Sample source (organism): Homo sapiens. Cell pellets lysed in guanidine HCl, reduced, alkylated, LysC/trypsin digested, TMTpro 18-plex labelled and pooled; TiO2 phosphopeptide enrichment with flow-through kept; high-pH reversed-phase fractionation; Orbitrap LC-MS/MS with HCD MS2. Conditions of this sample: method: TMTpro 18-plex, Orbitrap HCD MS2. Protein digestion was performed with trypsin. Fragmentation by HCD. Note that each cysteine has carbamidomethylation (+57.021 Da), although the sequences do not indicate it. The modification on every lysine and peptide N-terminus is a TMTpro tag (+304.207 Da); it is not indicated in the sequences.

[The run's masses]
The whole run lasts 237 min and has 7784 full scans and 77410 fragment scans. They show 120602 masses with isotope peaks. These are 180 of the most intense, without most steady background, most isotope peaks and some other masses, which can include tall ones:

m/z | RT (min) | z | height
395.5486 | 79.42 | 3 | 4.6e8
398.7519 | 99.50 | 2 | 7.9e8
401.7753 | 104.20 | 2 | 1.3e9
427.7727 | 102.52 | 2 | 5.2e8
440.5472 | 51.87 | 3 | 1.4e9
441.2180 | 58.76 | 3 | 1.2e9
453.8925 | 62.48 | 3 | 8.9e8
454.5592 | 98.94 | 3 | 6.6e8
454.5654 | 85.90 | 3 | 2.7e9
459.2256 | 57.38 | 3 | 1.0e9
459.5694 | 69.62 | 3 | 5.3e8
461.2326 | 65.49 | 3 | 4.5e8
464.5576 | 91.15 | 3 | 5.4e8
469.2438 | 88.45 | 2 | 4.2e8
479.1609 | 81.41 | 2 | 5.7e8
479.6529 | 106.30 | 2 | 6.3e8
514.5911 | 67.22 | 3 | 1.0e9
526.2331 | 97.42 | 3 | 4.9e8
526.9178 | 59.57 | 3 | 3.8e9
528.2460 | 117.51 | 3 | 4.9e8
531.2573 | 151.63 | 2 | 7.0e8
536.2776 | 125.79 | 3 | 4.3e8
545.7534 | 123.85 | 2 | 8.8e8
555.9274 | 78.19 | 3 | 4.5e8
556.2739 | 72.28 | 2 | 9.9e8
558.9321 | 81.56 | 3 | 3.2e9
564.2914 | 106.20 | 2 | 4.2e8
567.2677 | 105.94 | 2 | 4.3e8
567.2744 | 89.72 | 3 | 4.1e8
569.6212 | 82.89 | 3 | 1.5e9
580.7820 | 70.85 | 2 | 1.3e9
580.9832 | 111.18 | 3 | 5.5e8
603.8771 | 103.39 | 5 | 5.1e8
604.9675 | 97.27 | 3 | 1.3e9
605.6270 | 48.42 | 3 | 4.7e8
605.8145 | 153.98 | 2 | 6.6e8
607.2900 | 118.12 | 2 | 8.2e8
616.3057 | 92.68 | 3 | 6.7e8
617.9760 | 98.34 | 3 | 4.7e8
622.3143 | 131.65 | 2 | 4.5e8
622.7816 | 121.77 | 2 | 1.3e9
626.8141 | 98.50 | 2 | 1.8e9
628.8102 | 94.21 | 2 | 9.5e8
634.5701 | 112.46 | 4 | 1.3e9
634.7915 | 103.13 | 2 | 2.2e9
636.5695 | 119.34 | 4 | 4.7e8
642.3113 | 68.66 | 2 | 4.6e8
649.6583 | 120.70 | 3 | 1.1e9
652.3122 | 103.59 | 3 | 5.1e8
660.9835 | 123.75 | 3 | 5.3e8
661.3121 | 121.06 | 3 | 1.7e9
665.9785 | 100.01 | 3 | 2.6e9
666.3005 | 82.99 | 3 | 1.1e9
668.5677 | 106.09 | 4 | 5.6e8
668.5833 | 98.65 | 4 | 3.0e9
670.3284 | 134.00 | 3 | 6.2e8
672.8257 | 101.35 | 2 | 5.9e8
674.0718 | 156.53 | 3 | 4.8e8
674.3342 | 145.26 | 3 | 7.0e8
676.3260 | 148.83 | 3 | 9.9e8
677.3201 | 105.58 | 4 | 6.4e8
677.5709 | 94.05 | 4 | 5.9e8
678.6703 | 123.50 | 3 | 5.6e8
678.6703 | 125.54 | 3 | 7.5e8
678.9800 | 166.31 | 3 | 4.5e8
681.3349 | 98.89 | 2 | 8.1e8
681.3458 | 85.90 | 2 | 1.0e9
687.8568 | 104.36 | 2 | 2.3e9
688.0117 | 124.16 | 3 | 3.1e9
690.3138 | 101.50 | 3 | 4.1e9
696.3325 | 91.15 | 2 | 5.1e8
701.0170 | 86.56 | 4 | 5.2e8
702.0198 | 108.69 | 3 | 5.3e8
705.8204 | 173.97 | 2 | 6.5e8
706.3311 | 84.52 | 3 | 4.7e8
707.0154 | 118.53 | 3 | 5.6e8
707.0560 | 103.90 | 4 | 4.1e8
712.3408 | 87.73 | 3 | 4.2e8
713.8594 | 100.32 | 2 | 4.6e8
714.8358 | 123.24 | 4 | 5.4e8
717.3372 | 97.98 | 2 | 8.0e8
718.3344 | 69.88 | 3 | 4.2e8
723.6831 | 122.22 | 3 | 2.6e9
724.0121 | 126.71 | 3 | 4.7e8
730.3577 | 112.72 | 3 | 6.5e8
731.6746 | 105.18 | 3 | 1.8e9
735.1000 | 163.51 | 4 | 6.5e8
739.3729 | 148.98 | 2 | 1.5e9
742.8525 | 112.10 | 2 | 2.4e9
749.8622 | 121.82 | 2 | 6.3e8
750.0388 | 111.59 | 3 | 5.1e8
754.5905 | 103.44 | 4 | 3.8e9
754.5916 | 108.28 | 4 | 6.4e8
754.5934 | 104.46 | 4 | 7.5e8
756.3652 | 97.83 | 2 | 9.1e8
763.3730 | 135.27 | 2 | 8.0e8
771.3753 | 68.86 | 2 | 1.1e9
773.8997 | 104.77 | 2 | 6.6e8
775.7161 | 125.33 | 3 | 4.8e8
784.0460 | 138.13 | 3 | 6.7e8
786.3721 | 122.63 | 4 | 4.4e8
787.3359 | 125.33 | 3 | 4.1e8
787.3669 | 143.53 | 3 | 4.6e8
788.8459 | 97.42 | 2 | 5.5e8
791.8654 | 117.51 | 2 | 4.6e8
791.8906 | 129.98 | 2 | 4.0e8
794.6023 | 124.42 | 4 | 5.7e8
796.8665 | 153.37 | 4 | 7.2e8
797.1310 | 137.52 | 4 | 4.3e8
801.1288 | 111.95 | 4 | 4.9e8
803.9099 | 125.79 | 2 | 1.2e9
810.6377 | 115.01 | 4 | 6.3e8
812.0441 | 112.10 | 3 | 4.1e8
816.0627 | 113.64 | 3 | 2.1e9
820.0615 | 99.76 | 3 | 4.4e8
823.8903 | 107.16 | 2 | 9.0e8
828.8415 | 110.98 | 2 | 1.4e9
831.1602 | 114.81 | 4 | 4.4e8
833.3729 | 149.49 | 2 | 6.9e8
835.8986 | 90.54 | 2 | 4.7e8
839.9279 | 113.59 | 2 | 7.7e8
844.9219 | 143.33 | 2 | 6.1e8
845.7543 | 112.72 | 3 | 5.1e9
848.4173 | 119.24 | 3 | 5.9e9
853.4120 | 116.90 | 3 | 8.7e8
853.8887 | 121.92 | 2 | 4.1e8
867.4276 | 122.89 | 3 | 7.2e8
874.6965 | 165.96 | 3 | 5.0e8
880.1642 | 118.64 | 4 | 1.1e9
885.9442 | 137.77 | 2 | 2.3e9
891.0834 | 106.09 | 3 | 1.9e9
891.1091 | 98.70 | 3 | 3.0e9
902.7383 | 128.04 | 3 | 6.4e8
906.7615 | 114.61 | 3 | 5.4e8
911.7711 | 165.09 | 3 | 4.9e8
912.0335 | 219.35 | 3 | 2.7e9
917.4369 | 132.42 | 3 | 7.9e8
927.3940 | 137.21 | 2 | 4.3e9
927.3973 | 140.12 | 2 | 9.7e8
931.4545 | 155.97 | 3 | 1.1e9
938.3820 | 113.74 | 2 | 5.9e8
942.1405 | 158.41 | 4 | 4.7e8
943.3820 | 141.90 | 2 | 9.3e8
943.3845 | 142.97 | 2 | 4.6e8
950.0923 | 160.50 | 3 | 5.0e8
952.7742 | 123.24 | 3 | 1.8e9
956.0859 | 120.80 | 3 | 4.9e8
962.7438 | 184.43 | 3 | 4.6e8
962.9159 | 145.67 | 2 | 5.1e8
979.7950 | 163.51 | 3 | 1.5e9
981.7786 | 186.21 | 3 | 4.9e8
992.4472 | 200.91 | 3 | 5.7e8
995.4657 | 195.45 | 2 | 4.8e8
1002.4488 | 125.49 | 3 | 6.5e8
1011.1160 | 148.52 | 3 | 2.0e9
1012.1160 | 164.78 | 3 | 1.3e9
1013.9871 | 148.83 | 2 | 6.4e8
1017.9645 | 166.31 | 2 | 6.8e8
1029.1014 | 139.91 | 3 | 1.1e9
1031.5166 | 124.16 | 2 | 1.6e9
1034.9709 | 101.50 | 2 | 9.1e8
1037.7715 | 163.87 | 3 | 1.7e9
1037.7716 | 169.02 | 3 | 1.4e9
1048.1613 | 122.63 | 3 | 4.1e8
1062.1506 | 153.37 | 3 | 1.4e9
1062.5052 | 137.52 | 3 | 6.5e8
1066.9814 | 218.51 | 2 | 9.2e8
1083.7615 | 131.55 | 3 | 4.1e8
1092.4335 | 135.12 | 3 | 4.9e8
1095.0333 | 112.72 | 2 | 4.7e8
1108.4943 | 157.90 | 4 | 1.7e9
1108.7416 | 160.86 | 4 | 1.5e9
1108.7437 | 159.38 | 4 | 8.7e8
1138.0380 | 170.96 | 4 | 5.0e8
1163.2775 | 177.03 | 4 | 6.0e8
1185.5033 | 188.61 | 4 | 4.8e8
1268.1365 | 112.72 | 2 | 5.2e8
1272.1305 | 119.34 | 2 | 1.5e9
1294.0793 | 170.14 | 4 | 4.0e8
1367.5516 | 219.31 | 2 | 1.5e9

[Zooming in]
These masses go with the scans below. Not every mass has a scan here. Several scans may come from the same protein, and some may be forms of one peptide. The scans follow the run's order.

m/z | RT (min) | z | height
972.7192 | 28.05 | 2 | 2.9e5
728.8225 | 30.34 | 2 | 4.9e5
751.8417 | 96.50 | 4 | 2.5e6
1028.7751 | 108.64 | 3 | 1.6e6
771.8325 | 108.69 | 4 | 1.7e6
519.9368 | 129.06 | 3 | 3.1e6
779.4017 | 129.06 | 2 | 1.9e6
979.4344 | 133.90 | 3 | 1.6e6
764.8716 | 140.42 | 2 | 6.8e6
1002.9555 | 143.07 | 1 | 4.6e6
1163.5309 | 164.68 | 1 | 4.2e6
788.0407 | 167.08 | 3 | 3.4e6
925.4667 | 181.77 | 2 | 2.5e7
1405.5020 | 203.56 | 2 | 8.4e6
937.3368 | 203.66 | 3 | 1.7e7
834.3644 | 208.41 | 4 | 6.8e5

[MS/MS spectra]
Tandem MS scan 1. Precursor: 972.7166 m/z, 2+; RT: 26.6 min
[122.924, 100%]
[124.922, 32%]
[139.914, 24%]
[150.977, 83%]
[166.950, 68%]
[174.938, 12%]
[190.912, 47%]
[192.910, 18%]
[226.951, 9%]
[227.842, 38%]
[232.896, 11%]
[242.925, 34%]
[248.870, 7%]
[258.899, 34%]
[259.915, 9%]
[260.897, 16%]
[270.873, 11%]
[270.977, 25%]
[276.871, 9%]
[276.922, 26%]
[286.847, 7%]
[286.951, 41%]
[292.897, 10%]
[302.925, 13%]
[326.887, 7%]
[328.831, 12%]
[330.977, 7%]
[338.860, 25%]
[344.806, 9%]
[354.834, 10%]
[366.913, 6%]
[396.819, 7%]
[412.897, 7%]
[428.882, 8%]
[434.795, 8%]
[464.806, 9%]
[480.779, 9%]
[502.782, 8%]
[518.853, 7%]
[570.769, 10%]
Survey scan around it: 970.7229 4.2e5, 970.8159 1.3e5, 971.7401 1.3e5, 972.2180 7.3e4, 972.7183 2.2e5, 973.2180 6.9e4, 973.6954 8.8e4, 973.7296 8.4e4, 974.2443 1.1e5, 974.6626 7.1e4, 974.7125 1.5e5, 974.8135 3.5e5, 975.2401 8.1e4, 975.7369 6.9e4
Peak labels: none made
Candidates: no reliable match

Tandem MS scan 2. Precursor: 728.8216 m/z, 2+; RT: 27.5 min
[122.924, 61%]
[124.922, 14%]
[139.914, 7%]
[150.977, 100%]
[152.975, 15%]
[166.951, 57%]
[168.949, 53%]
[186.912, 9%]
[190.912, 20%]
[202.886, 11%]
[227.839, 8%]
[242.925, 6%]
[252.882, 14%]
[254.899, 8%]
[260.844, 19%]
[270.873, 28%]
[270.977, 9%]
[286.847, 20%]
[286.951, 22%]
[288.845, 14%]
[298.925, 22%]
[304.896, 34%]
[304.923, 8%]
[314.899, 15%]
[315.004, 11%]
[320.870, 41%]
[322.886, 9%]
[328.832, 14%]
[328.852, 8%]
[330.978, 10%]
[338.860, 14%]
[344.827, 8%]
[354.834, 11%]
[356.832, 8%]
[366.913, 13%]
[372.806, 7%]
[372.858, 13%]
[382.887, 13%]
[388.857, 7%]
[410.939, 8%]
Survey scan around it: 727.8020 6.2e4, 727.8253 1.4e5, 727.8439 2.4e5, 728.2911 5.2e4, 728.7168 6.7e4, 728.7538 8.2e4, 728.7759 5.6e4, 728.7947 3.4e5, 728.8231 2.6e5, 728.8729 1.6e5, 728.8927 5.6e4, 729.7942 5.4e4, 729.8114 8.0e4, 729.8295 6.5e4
Peak labels: none made
Candidates: none found

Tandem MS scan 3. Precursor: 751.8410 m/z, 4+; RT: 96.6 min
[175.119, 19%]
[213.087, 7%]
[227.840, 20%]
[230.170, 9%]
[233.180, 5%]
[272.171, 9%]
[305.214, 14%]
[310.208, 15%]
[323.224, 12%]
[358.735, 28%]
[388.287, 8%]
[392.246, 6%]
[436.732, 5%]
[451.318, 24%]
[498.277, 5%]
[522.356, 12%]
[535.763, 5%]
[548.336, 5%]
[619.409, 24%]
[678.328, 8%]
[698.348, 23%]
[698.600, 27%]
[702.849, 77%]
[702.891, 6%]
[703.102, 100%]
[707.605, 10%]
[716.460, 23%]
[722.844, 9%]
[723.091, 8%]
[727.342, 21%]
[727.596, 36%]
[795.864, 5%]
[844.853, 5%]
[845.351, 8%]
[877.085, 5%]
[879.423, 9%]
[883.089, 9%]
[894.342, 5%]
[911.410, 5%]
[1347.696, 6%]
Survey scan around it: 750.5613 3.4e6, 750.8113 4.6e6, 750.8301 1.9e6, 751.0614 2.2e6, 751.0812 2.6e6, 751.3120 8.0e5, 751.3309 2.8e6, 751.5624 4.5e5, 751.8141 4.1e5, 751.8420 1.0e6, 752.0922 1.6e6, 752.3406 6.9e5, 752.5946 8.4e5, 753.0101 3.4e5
Peak labels: y1 +R = 175.119, y2 +P = 272.171, y7++ = 436.732, b1 +S = 392.246, y4-NH3 = 498.277, y9-H3PO4++ = 535.763, parent-H3PO4++++ = 727.342, intact tag = 305.214, parent-H3PO4++++ iso1 = 727.596
Candidates:
* SS(+79.97)PSKENESSDS(+79.97)EEEVSRPR	30%
* SSPSKENES(+79.97)SDS(+79.97)EEEVSRPR	25%
* SSPSKENESS(+79.97)DS(+79.97)EEEVSRPR	20%
The fragments leave the site open.
Source protein: Nipped-B-like protein (NIPBL, Q6KC79), if the peptide is right

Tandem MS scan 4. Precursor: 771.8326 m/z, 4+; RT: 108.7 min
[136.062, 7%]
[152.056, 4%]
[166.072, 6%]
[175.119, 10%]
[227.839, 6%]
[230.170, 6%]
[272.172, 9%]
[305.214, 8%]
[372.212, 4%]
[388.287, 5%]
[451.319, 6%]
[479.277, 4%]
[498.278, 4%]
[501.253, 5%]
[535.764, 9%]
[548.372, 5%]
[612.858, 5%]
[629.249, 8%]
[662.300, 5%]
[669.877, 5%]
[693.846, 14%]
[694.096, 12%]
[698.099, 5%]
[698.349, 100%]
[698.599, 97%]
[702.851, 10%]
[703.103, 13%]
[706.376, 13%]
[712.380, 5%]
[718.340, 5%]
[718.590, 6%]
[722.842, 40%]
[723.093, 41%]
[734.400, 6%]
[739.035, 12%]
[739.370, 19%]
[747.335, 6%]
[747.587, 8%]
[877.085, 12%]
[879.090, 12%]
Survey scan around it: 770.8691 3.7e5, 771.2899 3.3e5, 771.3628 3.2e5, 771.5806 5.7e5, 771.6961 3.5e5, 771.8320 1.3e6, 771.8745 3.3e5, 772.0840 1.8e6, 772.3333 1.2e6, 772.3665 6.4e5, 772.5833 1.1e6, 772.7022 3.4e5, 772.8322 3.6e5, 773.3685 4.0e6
Peak labels: y1 +R = 175.119, y2 +P = 272.172, y6++ = 372.212, y8++ +EE = 501.253, b2 +SS = 479.277, b6++ = 612.858, b7++ +N = 669.877, b8++ +E = 734.400, y4-NH3 = 498.278, y9-H3PO4++ = 535.764, parent-H3PO4++++ = 747.335, intact tag = 305.214, parent-H3PO4++++ iso1 = 747.587
Candidates:
* SSPSKENES(+79.97)S(+79.97)DS(+79.97)EEEVSRPR	80%
Source protein: Nipped-B-like protein (NIPBL, Q6KC79), if the peptide is right

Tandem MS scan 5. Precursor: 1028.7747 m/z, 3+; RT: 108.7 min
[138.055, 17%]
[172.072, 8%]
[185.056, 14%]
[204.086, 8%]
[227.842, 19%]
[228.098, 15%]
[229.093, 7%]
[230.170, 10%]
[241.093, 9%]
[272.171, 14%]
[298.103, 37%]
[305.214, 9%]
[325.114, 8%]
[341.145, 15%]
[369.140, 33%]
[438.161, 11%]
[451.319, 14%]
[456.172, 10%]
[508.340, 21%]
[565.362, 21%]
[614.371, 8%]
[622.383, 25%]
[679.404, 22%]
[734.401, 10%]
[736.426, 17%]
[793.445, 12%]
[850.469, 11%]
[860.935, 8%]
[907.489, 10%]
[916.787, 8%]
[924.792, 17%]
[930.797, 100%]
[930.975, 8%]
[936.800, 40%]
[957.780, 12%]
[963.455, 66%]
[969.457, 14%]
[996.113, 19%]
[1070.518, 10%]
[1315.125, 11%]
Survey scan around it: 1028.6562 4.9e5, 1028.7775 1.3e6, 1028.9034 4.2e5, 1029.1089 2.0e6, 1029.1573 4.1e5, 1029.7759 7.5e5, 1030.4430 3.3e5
Peak labels: y2 +PR = 272.171, y5 +VSR = 614.371, y9-H3PO4 = 1070.518, parent-H3PO4+++ = 996.113, intact tag = 305.214
Candidates:
* S(+79.97)S(+79.97)PSKENESSDS(+79.97)EEEVSRPR	10%
* SSPSKENES(+79.97)S(+79.97)DS(+79.97)EEEVSRPR	5%
* SS(+79.97)PSKENESS(+79.97)DS(+79.97)EEEVSRPR	5%
* SS(+79.97)PSKENES(+79.97)SDS(+79.97)EEEVSRPR	5%
The fragments leave the site open.
Source protein: Nipped-B-like protein (NIPBL, Q6KC79), if the peptide is right

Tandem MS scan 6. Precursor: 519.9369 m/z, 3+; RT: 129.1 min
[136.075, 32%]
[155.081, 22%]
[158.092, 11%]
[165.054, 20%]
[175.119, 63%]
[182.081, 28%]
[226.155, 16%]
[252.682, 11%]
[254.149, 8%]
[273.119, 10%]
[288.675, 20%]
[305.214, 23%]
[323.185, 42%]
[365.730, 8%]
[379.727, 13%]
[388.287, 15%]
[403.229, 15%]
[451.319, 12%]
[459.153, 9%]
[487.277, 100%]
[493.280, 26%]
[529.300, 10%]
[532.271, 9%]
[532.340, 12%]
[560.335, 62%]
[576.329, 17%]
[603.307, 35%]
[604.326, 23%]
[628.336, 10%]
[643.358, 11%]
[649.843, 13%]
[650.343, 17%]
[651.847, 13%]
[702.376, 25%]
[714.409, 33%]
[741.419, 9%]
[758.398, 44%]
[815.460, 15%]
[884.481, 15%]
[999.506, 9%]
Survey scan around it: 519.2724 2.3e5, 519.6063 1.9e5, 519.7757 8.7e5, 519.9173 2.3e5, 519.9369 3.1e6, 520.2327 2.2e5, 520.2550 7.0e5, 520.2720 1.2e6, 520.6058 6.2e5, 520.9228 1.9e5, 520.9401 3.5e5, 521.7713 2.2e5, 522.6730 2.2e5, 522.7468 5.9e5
Peak labels: y1 +R = 175.119, y3 +LD = 403.229, y4 +E = 532.271, y5 +A = 603.307, y6 +V = 702.376, y7 +I = 815.460, b2++ +RD = 288.675, y1-NH3 = 158.092, y2-NH3 = 273.119, y8-H3PO4 = 884.481, y9-H3PO4 = 999.506, b3-H3PO4++ = 323.185, b4-H3PO4++ = 379.727, b7-H3PO4++ = 529.300, b9-H3PO4++ = 643.358, parent-H3PO4+++ = 487.277, intact tag = 305.214
Candidates:
* RDS(+79.97)IVAELDR	99%
Source protein: Coatomer subunit epsilon (COPE, O14579)

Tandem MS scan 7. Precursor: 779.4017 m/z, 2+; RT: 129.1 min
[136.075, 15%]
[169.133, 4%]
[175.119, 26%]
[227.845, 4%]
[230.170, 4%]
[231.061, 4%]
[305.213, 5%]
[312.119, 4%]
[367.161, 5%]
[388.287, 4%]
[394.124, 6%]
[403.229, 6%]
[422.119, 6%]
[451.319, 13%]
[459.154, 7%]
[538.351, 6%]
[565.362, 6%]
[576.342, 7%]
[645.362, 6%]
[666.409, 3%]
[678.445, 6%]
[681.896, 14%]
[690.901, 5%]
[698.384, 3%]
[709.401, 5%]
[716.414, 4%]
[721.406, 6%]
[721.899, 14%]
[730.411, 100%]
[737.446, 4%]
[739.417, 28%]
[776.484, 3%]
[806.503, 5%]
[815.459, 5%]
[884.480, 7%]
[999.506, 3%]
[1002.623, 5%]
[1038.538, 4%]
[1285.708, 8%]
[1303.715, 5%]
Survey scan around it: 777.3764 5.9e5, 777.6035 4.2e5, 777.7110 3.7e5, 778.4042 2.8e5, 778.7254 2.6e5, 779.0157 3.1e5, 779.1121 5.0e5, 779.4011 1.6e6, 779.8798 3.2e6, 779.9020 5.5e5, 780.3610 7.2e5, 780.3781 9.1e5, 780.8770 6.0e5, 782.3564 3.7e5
The same neutral mass as scan 6, in a different charge state and at about the same time. Shared peaks include scan 6's y1, y3 and y7.
Peak labels: y1 +R = 175.119, y3 +LD = 403.229, y7 = 815.459, b2 +RD = 576.342, y8-H3PO4 = 884.480, y9-H3PO4 = 999.506, b3-H3PO4 = 645.362, b9-H3PO4 = 1285.708, parent-H3PO4++ = 730.411, intact tag = 305.213
Candidates:
* RDS(+79.97)IVAELDR	99%
Source protein: Coatomer subunit epsilon (COPE, O14579)

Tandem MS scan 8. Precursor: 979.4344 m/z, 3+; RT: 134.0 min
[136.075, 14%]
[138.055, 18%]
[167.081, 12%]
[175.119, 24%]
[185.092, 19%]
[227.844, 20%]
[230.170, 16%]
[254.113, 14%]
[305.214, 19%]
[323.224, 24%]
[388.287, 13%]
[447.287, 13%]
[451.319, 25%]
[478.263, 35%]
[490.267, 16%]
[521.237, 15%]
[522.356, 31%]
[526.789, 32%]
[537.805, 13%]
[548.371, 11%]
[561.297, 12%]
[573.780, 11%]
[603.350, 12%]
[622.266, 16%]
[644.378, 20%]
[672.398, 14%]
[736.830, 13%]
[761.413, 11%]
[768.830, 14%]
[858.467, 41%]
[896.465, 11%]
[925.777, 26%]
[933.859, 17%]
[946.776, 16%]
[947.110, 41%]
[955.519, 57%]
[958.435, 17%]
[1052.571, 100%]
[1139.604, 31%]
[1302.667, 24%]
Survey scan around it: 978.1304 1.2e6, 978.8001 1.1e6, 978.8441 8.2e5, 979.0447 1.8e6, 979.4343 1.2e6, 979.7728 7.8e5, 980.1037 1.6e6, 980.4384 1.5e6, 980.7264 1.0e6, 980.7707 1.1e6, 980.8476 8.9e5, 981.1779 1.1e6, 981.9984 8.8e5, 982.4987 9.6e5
Peak labels: y1 +R = 175.119, y5 = 561.297, y7 +SL = 761.413, y8 +P = 858.467, y9 +P = 955.519, y9++ = 478.263, y10 +P = 1052.571, y10++ = 526.789, y11 +S = 1139.604, y12 +Y = 1302.667, b6++ = 521.237, b8++ +SD = 622.266, b3-H3PO4 = 644.378, b11-H3PO4++ = 768.830, b13-H2O++ = 933.859, parent-H3PO4+++ = 946.776, internal-PS-H2O = 167.081, internal-PS = 185.092, immonium Y = 136.075, intact tag = 305.214, parent-H3PO4+++ iso1 = 947.110
Candidates:
* NRS(+79.97)PSDSDM(+15.99)EDYSPPPSLSEVAR	90%
* NRSPS(+79.97)DSDM(+15.99)EDYSPPPSLSEVAR	5%
The fragments leave the site open.
Source protein: Nipped-B-like protein (NIPBL, Q6KC79)

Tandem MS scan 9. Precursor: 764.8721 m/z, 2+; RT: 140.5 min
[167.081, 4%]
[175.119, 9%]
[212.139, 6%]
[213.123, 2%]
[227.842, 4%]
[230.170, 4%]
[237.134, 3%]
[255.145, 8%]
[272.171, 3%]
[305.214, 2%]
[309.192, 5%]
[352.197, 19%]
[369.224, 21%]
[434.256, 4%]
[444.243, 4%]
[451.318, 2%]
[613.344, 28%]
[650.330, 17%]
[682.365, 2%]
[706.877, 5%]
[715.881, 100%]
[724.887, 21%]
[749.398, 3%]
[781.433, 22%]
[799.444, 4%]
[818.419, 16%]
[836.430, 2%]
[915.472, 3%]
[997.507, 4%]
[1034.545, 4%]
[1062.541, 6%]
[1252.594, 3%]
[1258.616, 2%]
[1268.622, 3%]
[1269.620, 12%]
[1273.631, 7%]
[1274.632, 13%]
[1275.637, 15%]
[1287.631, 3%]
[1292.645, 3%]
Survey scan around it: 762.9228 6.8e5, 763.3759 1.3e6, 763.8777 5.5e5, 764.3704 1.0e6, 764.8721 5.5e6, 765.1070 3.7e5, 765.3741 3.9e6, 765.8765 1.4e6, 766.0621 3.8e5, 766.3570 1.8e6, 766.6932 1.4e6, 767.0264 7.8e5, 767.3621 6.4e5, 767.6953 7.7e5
Peak labels: y1 +R = 175.119, y2 +P = 272.171, y3 +P = 369.224, y5 +PF = 613.344, b1 +E = 434.256, b3 +TD = 650.330, b4 +V = 749.398, y2-NH3 = 255.145, y3-NH3 = 352.197, y6-H3PO4 = 682.365, y7-H3PO4 = 781.433, y9-H3PO4 = 997.507, b5-H3PO4 = 818.419, b6-H3PO4 = 915.472, b7-H3PO4 = 1062.541, parent-H3PO4++ = 715.881, intact tag = 305.214
Candidates:
* ETDVS(+79.97)PFPPR	99%
Source protein: Protein ECT2 (ECT2, Q9H8V3)

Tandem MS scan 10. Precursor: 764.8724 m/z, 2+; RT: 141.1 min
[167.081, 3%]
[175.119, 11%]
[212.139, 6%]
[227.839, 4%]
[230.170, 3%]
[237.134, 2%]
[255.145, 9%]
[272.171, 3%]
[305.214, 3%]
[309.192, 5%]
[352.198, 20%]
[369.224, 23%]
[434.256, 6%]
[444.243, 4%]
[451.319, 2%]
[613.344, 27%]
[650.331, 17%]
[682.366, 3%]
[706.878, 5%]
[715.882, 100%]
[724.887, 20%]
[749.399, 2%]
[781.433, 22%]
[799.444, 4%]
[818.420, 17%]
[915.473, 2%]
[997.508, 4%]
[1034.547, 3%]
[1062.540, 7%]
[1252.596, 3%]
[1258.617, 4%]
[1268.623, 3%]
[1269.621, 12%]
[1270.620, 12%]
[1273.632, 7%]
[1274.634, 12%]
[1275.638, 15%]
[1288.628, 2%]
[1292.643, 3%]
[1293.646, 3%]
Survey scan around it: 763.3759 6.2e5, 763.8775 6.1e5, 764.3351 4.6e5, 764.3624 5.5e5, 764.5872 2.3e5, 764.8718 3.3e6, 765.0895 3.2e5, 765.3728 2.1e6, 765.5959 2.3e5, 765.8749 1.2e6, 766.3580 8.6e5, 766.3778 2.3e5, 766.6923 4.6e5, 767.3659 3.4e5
Same precursor as scan 9. Shared peaks include that scan's b1, b3, b4, y1, y2, y3 and y5.
Peak labels: y1 +R = 175.119, y2 +P = 272.171, y3 +P = 369.224, y5 +PF = 613.344, b1 +E = 434.256, b3 +TD = 650.331, b4 +V = 749.399, y2-NH3 = 255.145, y3-NH3 = 352.198, y6-H3PO4 = 682.366, y7-H3PO4 = 781.433, y9-H3PO4 = 997.508, b5-H3PO4 = 818.420, b6-H3PO4 = 915.473, b7-H3PO4 = 1062.540, parent-H3PO4++ = 715.882, intact tag = 305.214
Candidates:
* ETDVS(+79.97)PFPPR	99%
Source protein: Protein ECT2 (ECT2, Q9H8V3)

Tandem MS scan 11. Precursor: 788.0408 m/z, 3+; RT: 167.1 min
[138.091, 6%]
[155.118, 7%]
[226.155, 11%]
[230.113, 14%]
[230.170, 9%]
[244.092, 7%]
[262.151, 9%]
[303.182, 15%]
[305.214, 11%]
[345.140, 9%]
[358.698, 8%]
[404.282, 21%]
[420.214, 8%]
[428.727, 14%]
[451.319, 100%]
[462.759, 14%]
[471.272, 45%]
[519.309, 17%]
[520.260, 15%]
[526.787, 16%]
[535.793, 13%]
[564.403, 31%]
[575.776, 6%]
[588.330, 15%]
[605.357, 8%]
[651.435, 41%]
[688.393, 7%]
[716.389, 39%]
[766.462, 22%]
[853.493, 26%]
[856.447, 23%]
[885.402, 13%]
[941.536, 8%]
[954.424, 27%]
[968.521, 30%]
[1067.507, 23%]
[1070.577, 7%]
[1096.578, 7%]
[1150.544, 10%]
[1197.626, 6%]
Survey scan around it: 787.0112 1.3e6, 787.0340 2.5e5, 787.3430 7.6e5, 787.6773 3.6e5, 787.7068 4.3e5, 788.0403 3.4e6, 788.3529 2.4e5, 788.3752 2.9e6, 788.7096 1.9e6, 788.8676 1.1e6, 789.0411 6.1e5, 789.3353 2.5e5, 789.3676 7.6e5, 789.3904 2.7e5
Peak labels: y1 +K = 451.319, y2 +I = 564.403, y3 +S = 651.435, y4 +D = 766.462, y5 +S = 853.493, y6 +D = 968.521, y7 +Q = 1096.578, y8 +T = 1197.626, b1 +V = 404.282, b2 +D = 519.309, b5 +S(+79.97)QA = 885.402, b3-H3PO4 = 588.330, b4-H3PO4 = 716.389, b6-H3PO4 = 954.424, b7-H3PO4 = 1067.507, internal-TQ = 230.113, internal-QD = 244.092, internal-TQD = 345.140, intact tag = 305.214
Candidates:
* VDS(+79.97)QAS(+79.97)ITQDSDSIK	99%
Source protein: Nipped-B-like protein (NIPBL, Q6KC79)

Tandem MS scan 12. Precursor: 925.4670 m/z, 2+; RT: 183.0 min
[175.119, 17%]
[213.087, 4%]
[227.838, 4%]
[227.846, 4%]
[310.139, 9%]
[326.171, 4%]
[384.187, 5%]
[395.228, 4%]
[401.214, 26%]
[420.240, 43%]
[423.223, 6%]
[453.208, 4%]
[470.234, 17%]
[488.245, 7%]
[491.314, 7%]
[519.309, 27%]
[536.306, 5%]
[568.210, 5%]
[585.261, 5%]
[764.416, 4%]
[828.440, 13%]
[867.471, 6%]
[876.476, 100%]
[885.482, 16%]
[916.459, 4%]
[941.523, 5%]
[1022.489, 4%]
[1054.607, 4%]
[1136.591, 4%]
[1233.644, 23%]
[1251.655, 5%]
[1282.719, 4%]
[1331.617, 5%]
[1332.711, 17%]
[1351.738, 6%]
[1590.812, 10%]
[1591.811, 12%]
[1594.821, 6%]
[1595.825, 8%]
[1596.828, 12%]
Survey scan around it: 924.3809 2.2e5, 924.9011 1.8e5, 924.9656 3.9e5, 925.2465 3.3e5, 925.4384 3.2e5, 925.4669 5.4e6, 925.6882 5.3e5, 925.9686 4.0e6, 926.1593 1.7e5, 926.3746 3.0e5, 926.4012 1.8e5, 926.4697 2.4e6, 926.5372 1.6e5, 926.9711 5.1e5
Peak labels: y1 +R = 175.119, y3 +PE = 401.214, y4 +S(+79.97) = 568.210, y8 = 1022.489, y11 +PPD = 1331.617, b1 +D = 420.240, b2 +V = 519.309, b5 +PPD = 828.440, b6 +I = 941.523, b7 +L = 1054.607, b9 +LD = 1282.719, y3-NH3 = 384.187, y4-H3PO4 = 470.234, y5-H3PO4 = 585.261, y10-H3PO4 = 1136.591, y11-H3PO4 = 1233.644, y12-H3PO4 = 1332.711, b10-H3PO4 = 1351.738, a2 = 491.314, parent-H3PO4++ = 876.476, parent-H2O++ = 916.459, internal-PD = 213.087, internal-PPD = 310.139, internal-PDI = 326.171, internal-PPDI = 423.223, internal-PPDIL = 536.306
Candidates:
* DVPPDILLDS(+79.97)PER	99%
Source protein: Nipped-B-like protein (NIPBL, Q6KC79)

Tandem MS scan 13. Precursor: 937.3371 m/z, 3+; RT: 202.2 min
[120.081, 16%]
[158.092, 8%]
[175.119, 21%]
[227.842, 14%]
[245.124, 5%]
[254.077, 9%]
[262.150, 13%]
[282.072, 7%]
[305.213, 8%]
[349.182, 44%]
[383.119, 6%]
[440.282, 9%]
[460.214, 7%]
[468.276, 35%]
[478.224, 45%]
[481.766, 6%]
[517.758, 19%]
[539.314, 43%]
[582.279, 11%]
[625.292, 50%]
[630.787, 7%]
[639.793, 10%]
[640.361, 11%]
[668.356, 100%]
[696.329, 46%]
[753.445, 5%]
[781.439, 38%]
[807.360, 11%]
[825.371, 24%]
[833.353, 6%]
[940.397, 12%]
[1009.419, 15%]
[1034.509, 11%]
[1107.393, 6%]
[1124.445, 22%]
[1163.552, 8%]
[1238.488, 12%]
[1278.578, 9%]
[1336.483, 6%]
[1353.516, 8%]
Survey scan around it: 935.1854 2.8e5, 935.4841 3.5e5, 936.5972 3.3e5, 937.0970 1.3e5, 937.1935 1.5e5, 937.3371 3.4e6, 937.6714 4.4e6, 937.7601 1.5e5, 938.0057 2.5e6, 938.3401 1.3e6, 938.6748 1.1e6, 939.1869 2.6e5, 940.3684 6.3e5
Peak labels: y1 +R = 175.119, y2 +S = 262.150, y3 +S = 349.182, y4 +E = 478.224, y5 +F = 625.292, y6 +A = 696.329, y7 +E = 825.371, y8 +D = 940.397, y9 +S(+79.97) = 1107.393, b1 +Y = 468.276, b2 +A = 539.314, b3 +E = 668.356, b4 +I = 781.439, y1-NH3 = 158.092, y2-NH3 = 245.124, y4-H2O = 460.214, y7-H2O = 807.360, y9-H3PO4 = 1009.419, y10-H3PO4 = 1124.445, y11-H3PO4 = 1238.488, y12-H3PO4 = 1353.516, a1 = 440.282, a3 = 640.361, a4 = 753.445, immonium F = 120.081, intact tag = 305.213
Candidates:
* YAEIS(+79.97)S(+79.97)DEDNDS(+79.97)DEAFESSR	95%
Source protein: Nipped-B-like protein (NIPBL, Q6KC79)

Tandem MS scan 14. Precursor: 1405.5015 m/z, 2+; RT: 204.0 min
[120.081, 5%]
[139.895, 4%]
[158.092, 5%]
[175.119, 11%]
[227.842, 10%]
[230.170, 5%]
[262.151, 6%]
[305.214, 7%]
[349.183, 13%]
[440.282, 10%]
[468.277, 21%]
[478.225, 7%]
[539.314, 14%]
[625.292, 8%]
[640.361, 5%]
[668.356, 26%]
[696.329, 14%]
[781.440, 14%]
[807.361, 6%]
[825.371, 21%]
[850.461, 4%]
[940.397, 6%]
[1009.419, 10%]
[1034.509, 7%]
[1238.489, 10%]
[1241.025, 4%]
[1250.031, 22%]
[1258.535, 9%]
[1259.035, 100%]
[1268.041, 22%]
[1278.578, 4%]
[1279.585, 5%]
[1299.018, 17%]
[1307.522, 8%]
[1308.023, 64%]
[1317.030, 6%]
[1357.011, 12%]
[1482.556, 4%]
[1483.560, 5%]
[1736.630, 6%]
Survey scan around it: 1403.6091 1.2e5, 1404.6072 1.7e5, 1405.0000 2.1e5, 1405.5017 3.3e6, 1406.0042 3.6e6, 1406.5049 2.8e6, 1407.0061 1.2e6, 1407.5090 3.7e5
The same neutral mass as scan 13, at another charge, but 2 min later. Recurring here: that scan's y1, y2, y3, y4, y5, y6, y7 and y8.
Peak labels: y1 +R = 175.119, y2 +S = 262.151, y3 +S = 349.183, y4 +E = 478.225, y5 +F = 625.292, y6 +A = 696.329, y7 +E = 825.371, y8 +D = 940.397, b1 +Y = 468.277, b2 +A = 539.314, b3 +E = 668.356, b4 +I = 781.440, y1-NH3 = 158.092, y7-H2O = 807.361, y9-H3PO4 = 1009.419, y11-H3PO4 = 1238.489, y13-H3PO4 = 1482.556, b5-H3PO4 = 850.461, a1 = 440.282, a3 = 640.361, immonium F = 120.081, intact tag = 305.214, y13-H3PO4 iso1 = 1483.560
Candidates:
* YAEIS(+79.97)S(+79.97)DEDNDS(+79.97)DEAFESSR	98%
Source protein: Nipped-B-like protein (NIPBL, Q6KC79)

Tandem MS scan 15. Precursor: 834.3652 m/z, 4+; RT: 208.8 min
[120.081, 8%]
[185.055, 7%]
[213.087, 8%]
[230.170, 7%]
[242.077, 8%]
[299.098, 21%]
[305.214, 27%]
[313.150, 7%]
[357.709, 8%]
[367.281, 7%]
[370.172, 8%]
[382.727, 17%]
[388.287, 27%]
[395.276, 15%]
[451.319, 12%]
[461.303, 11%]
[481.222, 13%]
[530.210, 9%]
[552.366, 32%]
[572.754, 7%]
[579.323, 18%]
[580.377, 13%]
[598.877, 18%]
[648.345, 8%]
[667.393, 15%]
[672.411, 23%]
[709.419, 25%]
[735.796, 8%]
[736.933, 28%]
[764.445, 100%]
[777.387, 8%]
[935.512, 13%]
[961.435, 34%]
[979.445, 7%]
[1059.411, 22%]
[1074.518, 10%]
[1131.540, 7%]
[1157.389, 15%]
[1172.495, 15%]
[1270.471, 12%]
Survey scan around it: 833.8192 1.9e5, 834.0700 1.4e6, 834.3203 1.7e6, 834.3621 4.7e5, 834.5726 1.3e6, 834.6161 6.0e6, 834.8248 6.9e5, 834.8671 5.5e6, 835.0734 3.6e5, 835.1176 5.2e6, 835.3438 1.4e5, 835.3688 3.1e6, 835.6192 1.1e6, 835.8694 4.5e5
Peak labels: none made
Candidates: no reliable match

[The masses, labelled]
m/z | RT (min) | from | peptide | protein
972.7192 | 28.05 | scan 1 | unknown | -
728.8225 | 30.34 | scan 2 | unknown | -
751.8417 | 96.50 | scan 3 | SS(+79.97)PSKENESSDS(+79.97)EEEVSRPR (only a guess) | NIPBL, if the peptide is right
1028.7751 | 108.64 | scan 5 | S(+79.97)S(+79.97)PSKENESSDS(+79.97)EEEVSRPR (only a guess) | NIPBL, if the peptide is right
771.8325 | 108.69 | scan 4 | SSPSKENES(+79.97)S(+79.97)DS(+79.97)EEEVSRPR (uncertain) | NIPBL, if the peptide is right
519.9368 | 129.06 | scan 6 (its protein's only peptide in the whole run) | RDS(+79.97)IVAELDR | COPE (rests on one peptide)
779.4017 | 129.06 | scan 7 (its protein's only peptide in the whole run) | RDS(+79.97)IVAELDR | COPE (rests on one peptide)
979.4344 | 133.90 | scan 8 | NRS(+79.97)PSDSDM(+15.99)EDYSPPPSLSEVAR (site uncertain) | NIPBL
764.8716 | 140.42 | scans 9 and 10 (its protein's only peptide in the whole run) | ETDVS(+79.97)PFPPR | ECT2 (rests on one peptide)
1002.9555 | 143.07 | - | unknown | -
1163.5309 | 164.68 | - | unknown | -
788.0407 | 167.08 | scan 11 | VDS(+79.97)QAS(+79.97)ITQDSDSIK | NIPBL
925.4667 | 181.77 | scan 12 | DVPPDILLDS(+79.97)PER | NIPBL
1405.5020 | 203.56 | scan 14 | YAEIS(+79.97)S(+79.97)DEDNDS(+79.97)DEAFESSR | NIPBL
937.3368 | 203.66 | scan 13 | YAEIS(+79.97)S(+79.97)DEDNDS(+79.97)DEAFESSR | NIPBL
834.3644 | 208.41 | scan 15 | unknown | -

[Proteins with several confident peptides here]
- Scans 8, 11, 12, 13 and 14: 4 peptides of Nipped-B-like protein (NIPBL, Q6KC79). These scans cover residues 309-321, 551-565, 1085-1104 and 1148-1170 of its 2804 residues. Scans 3, 4 and 5 may belong here too.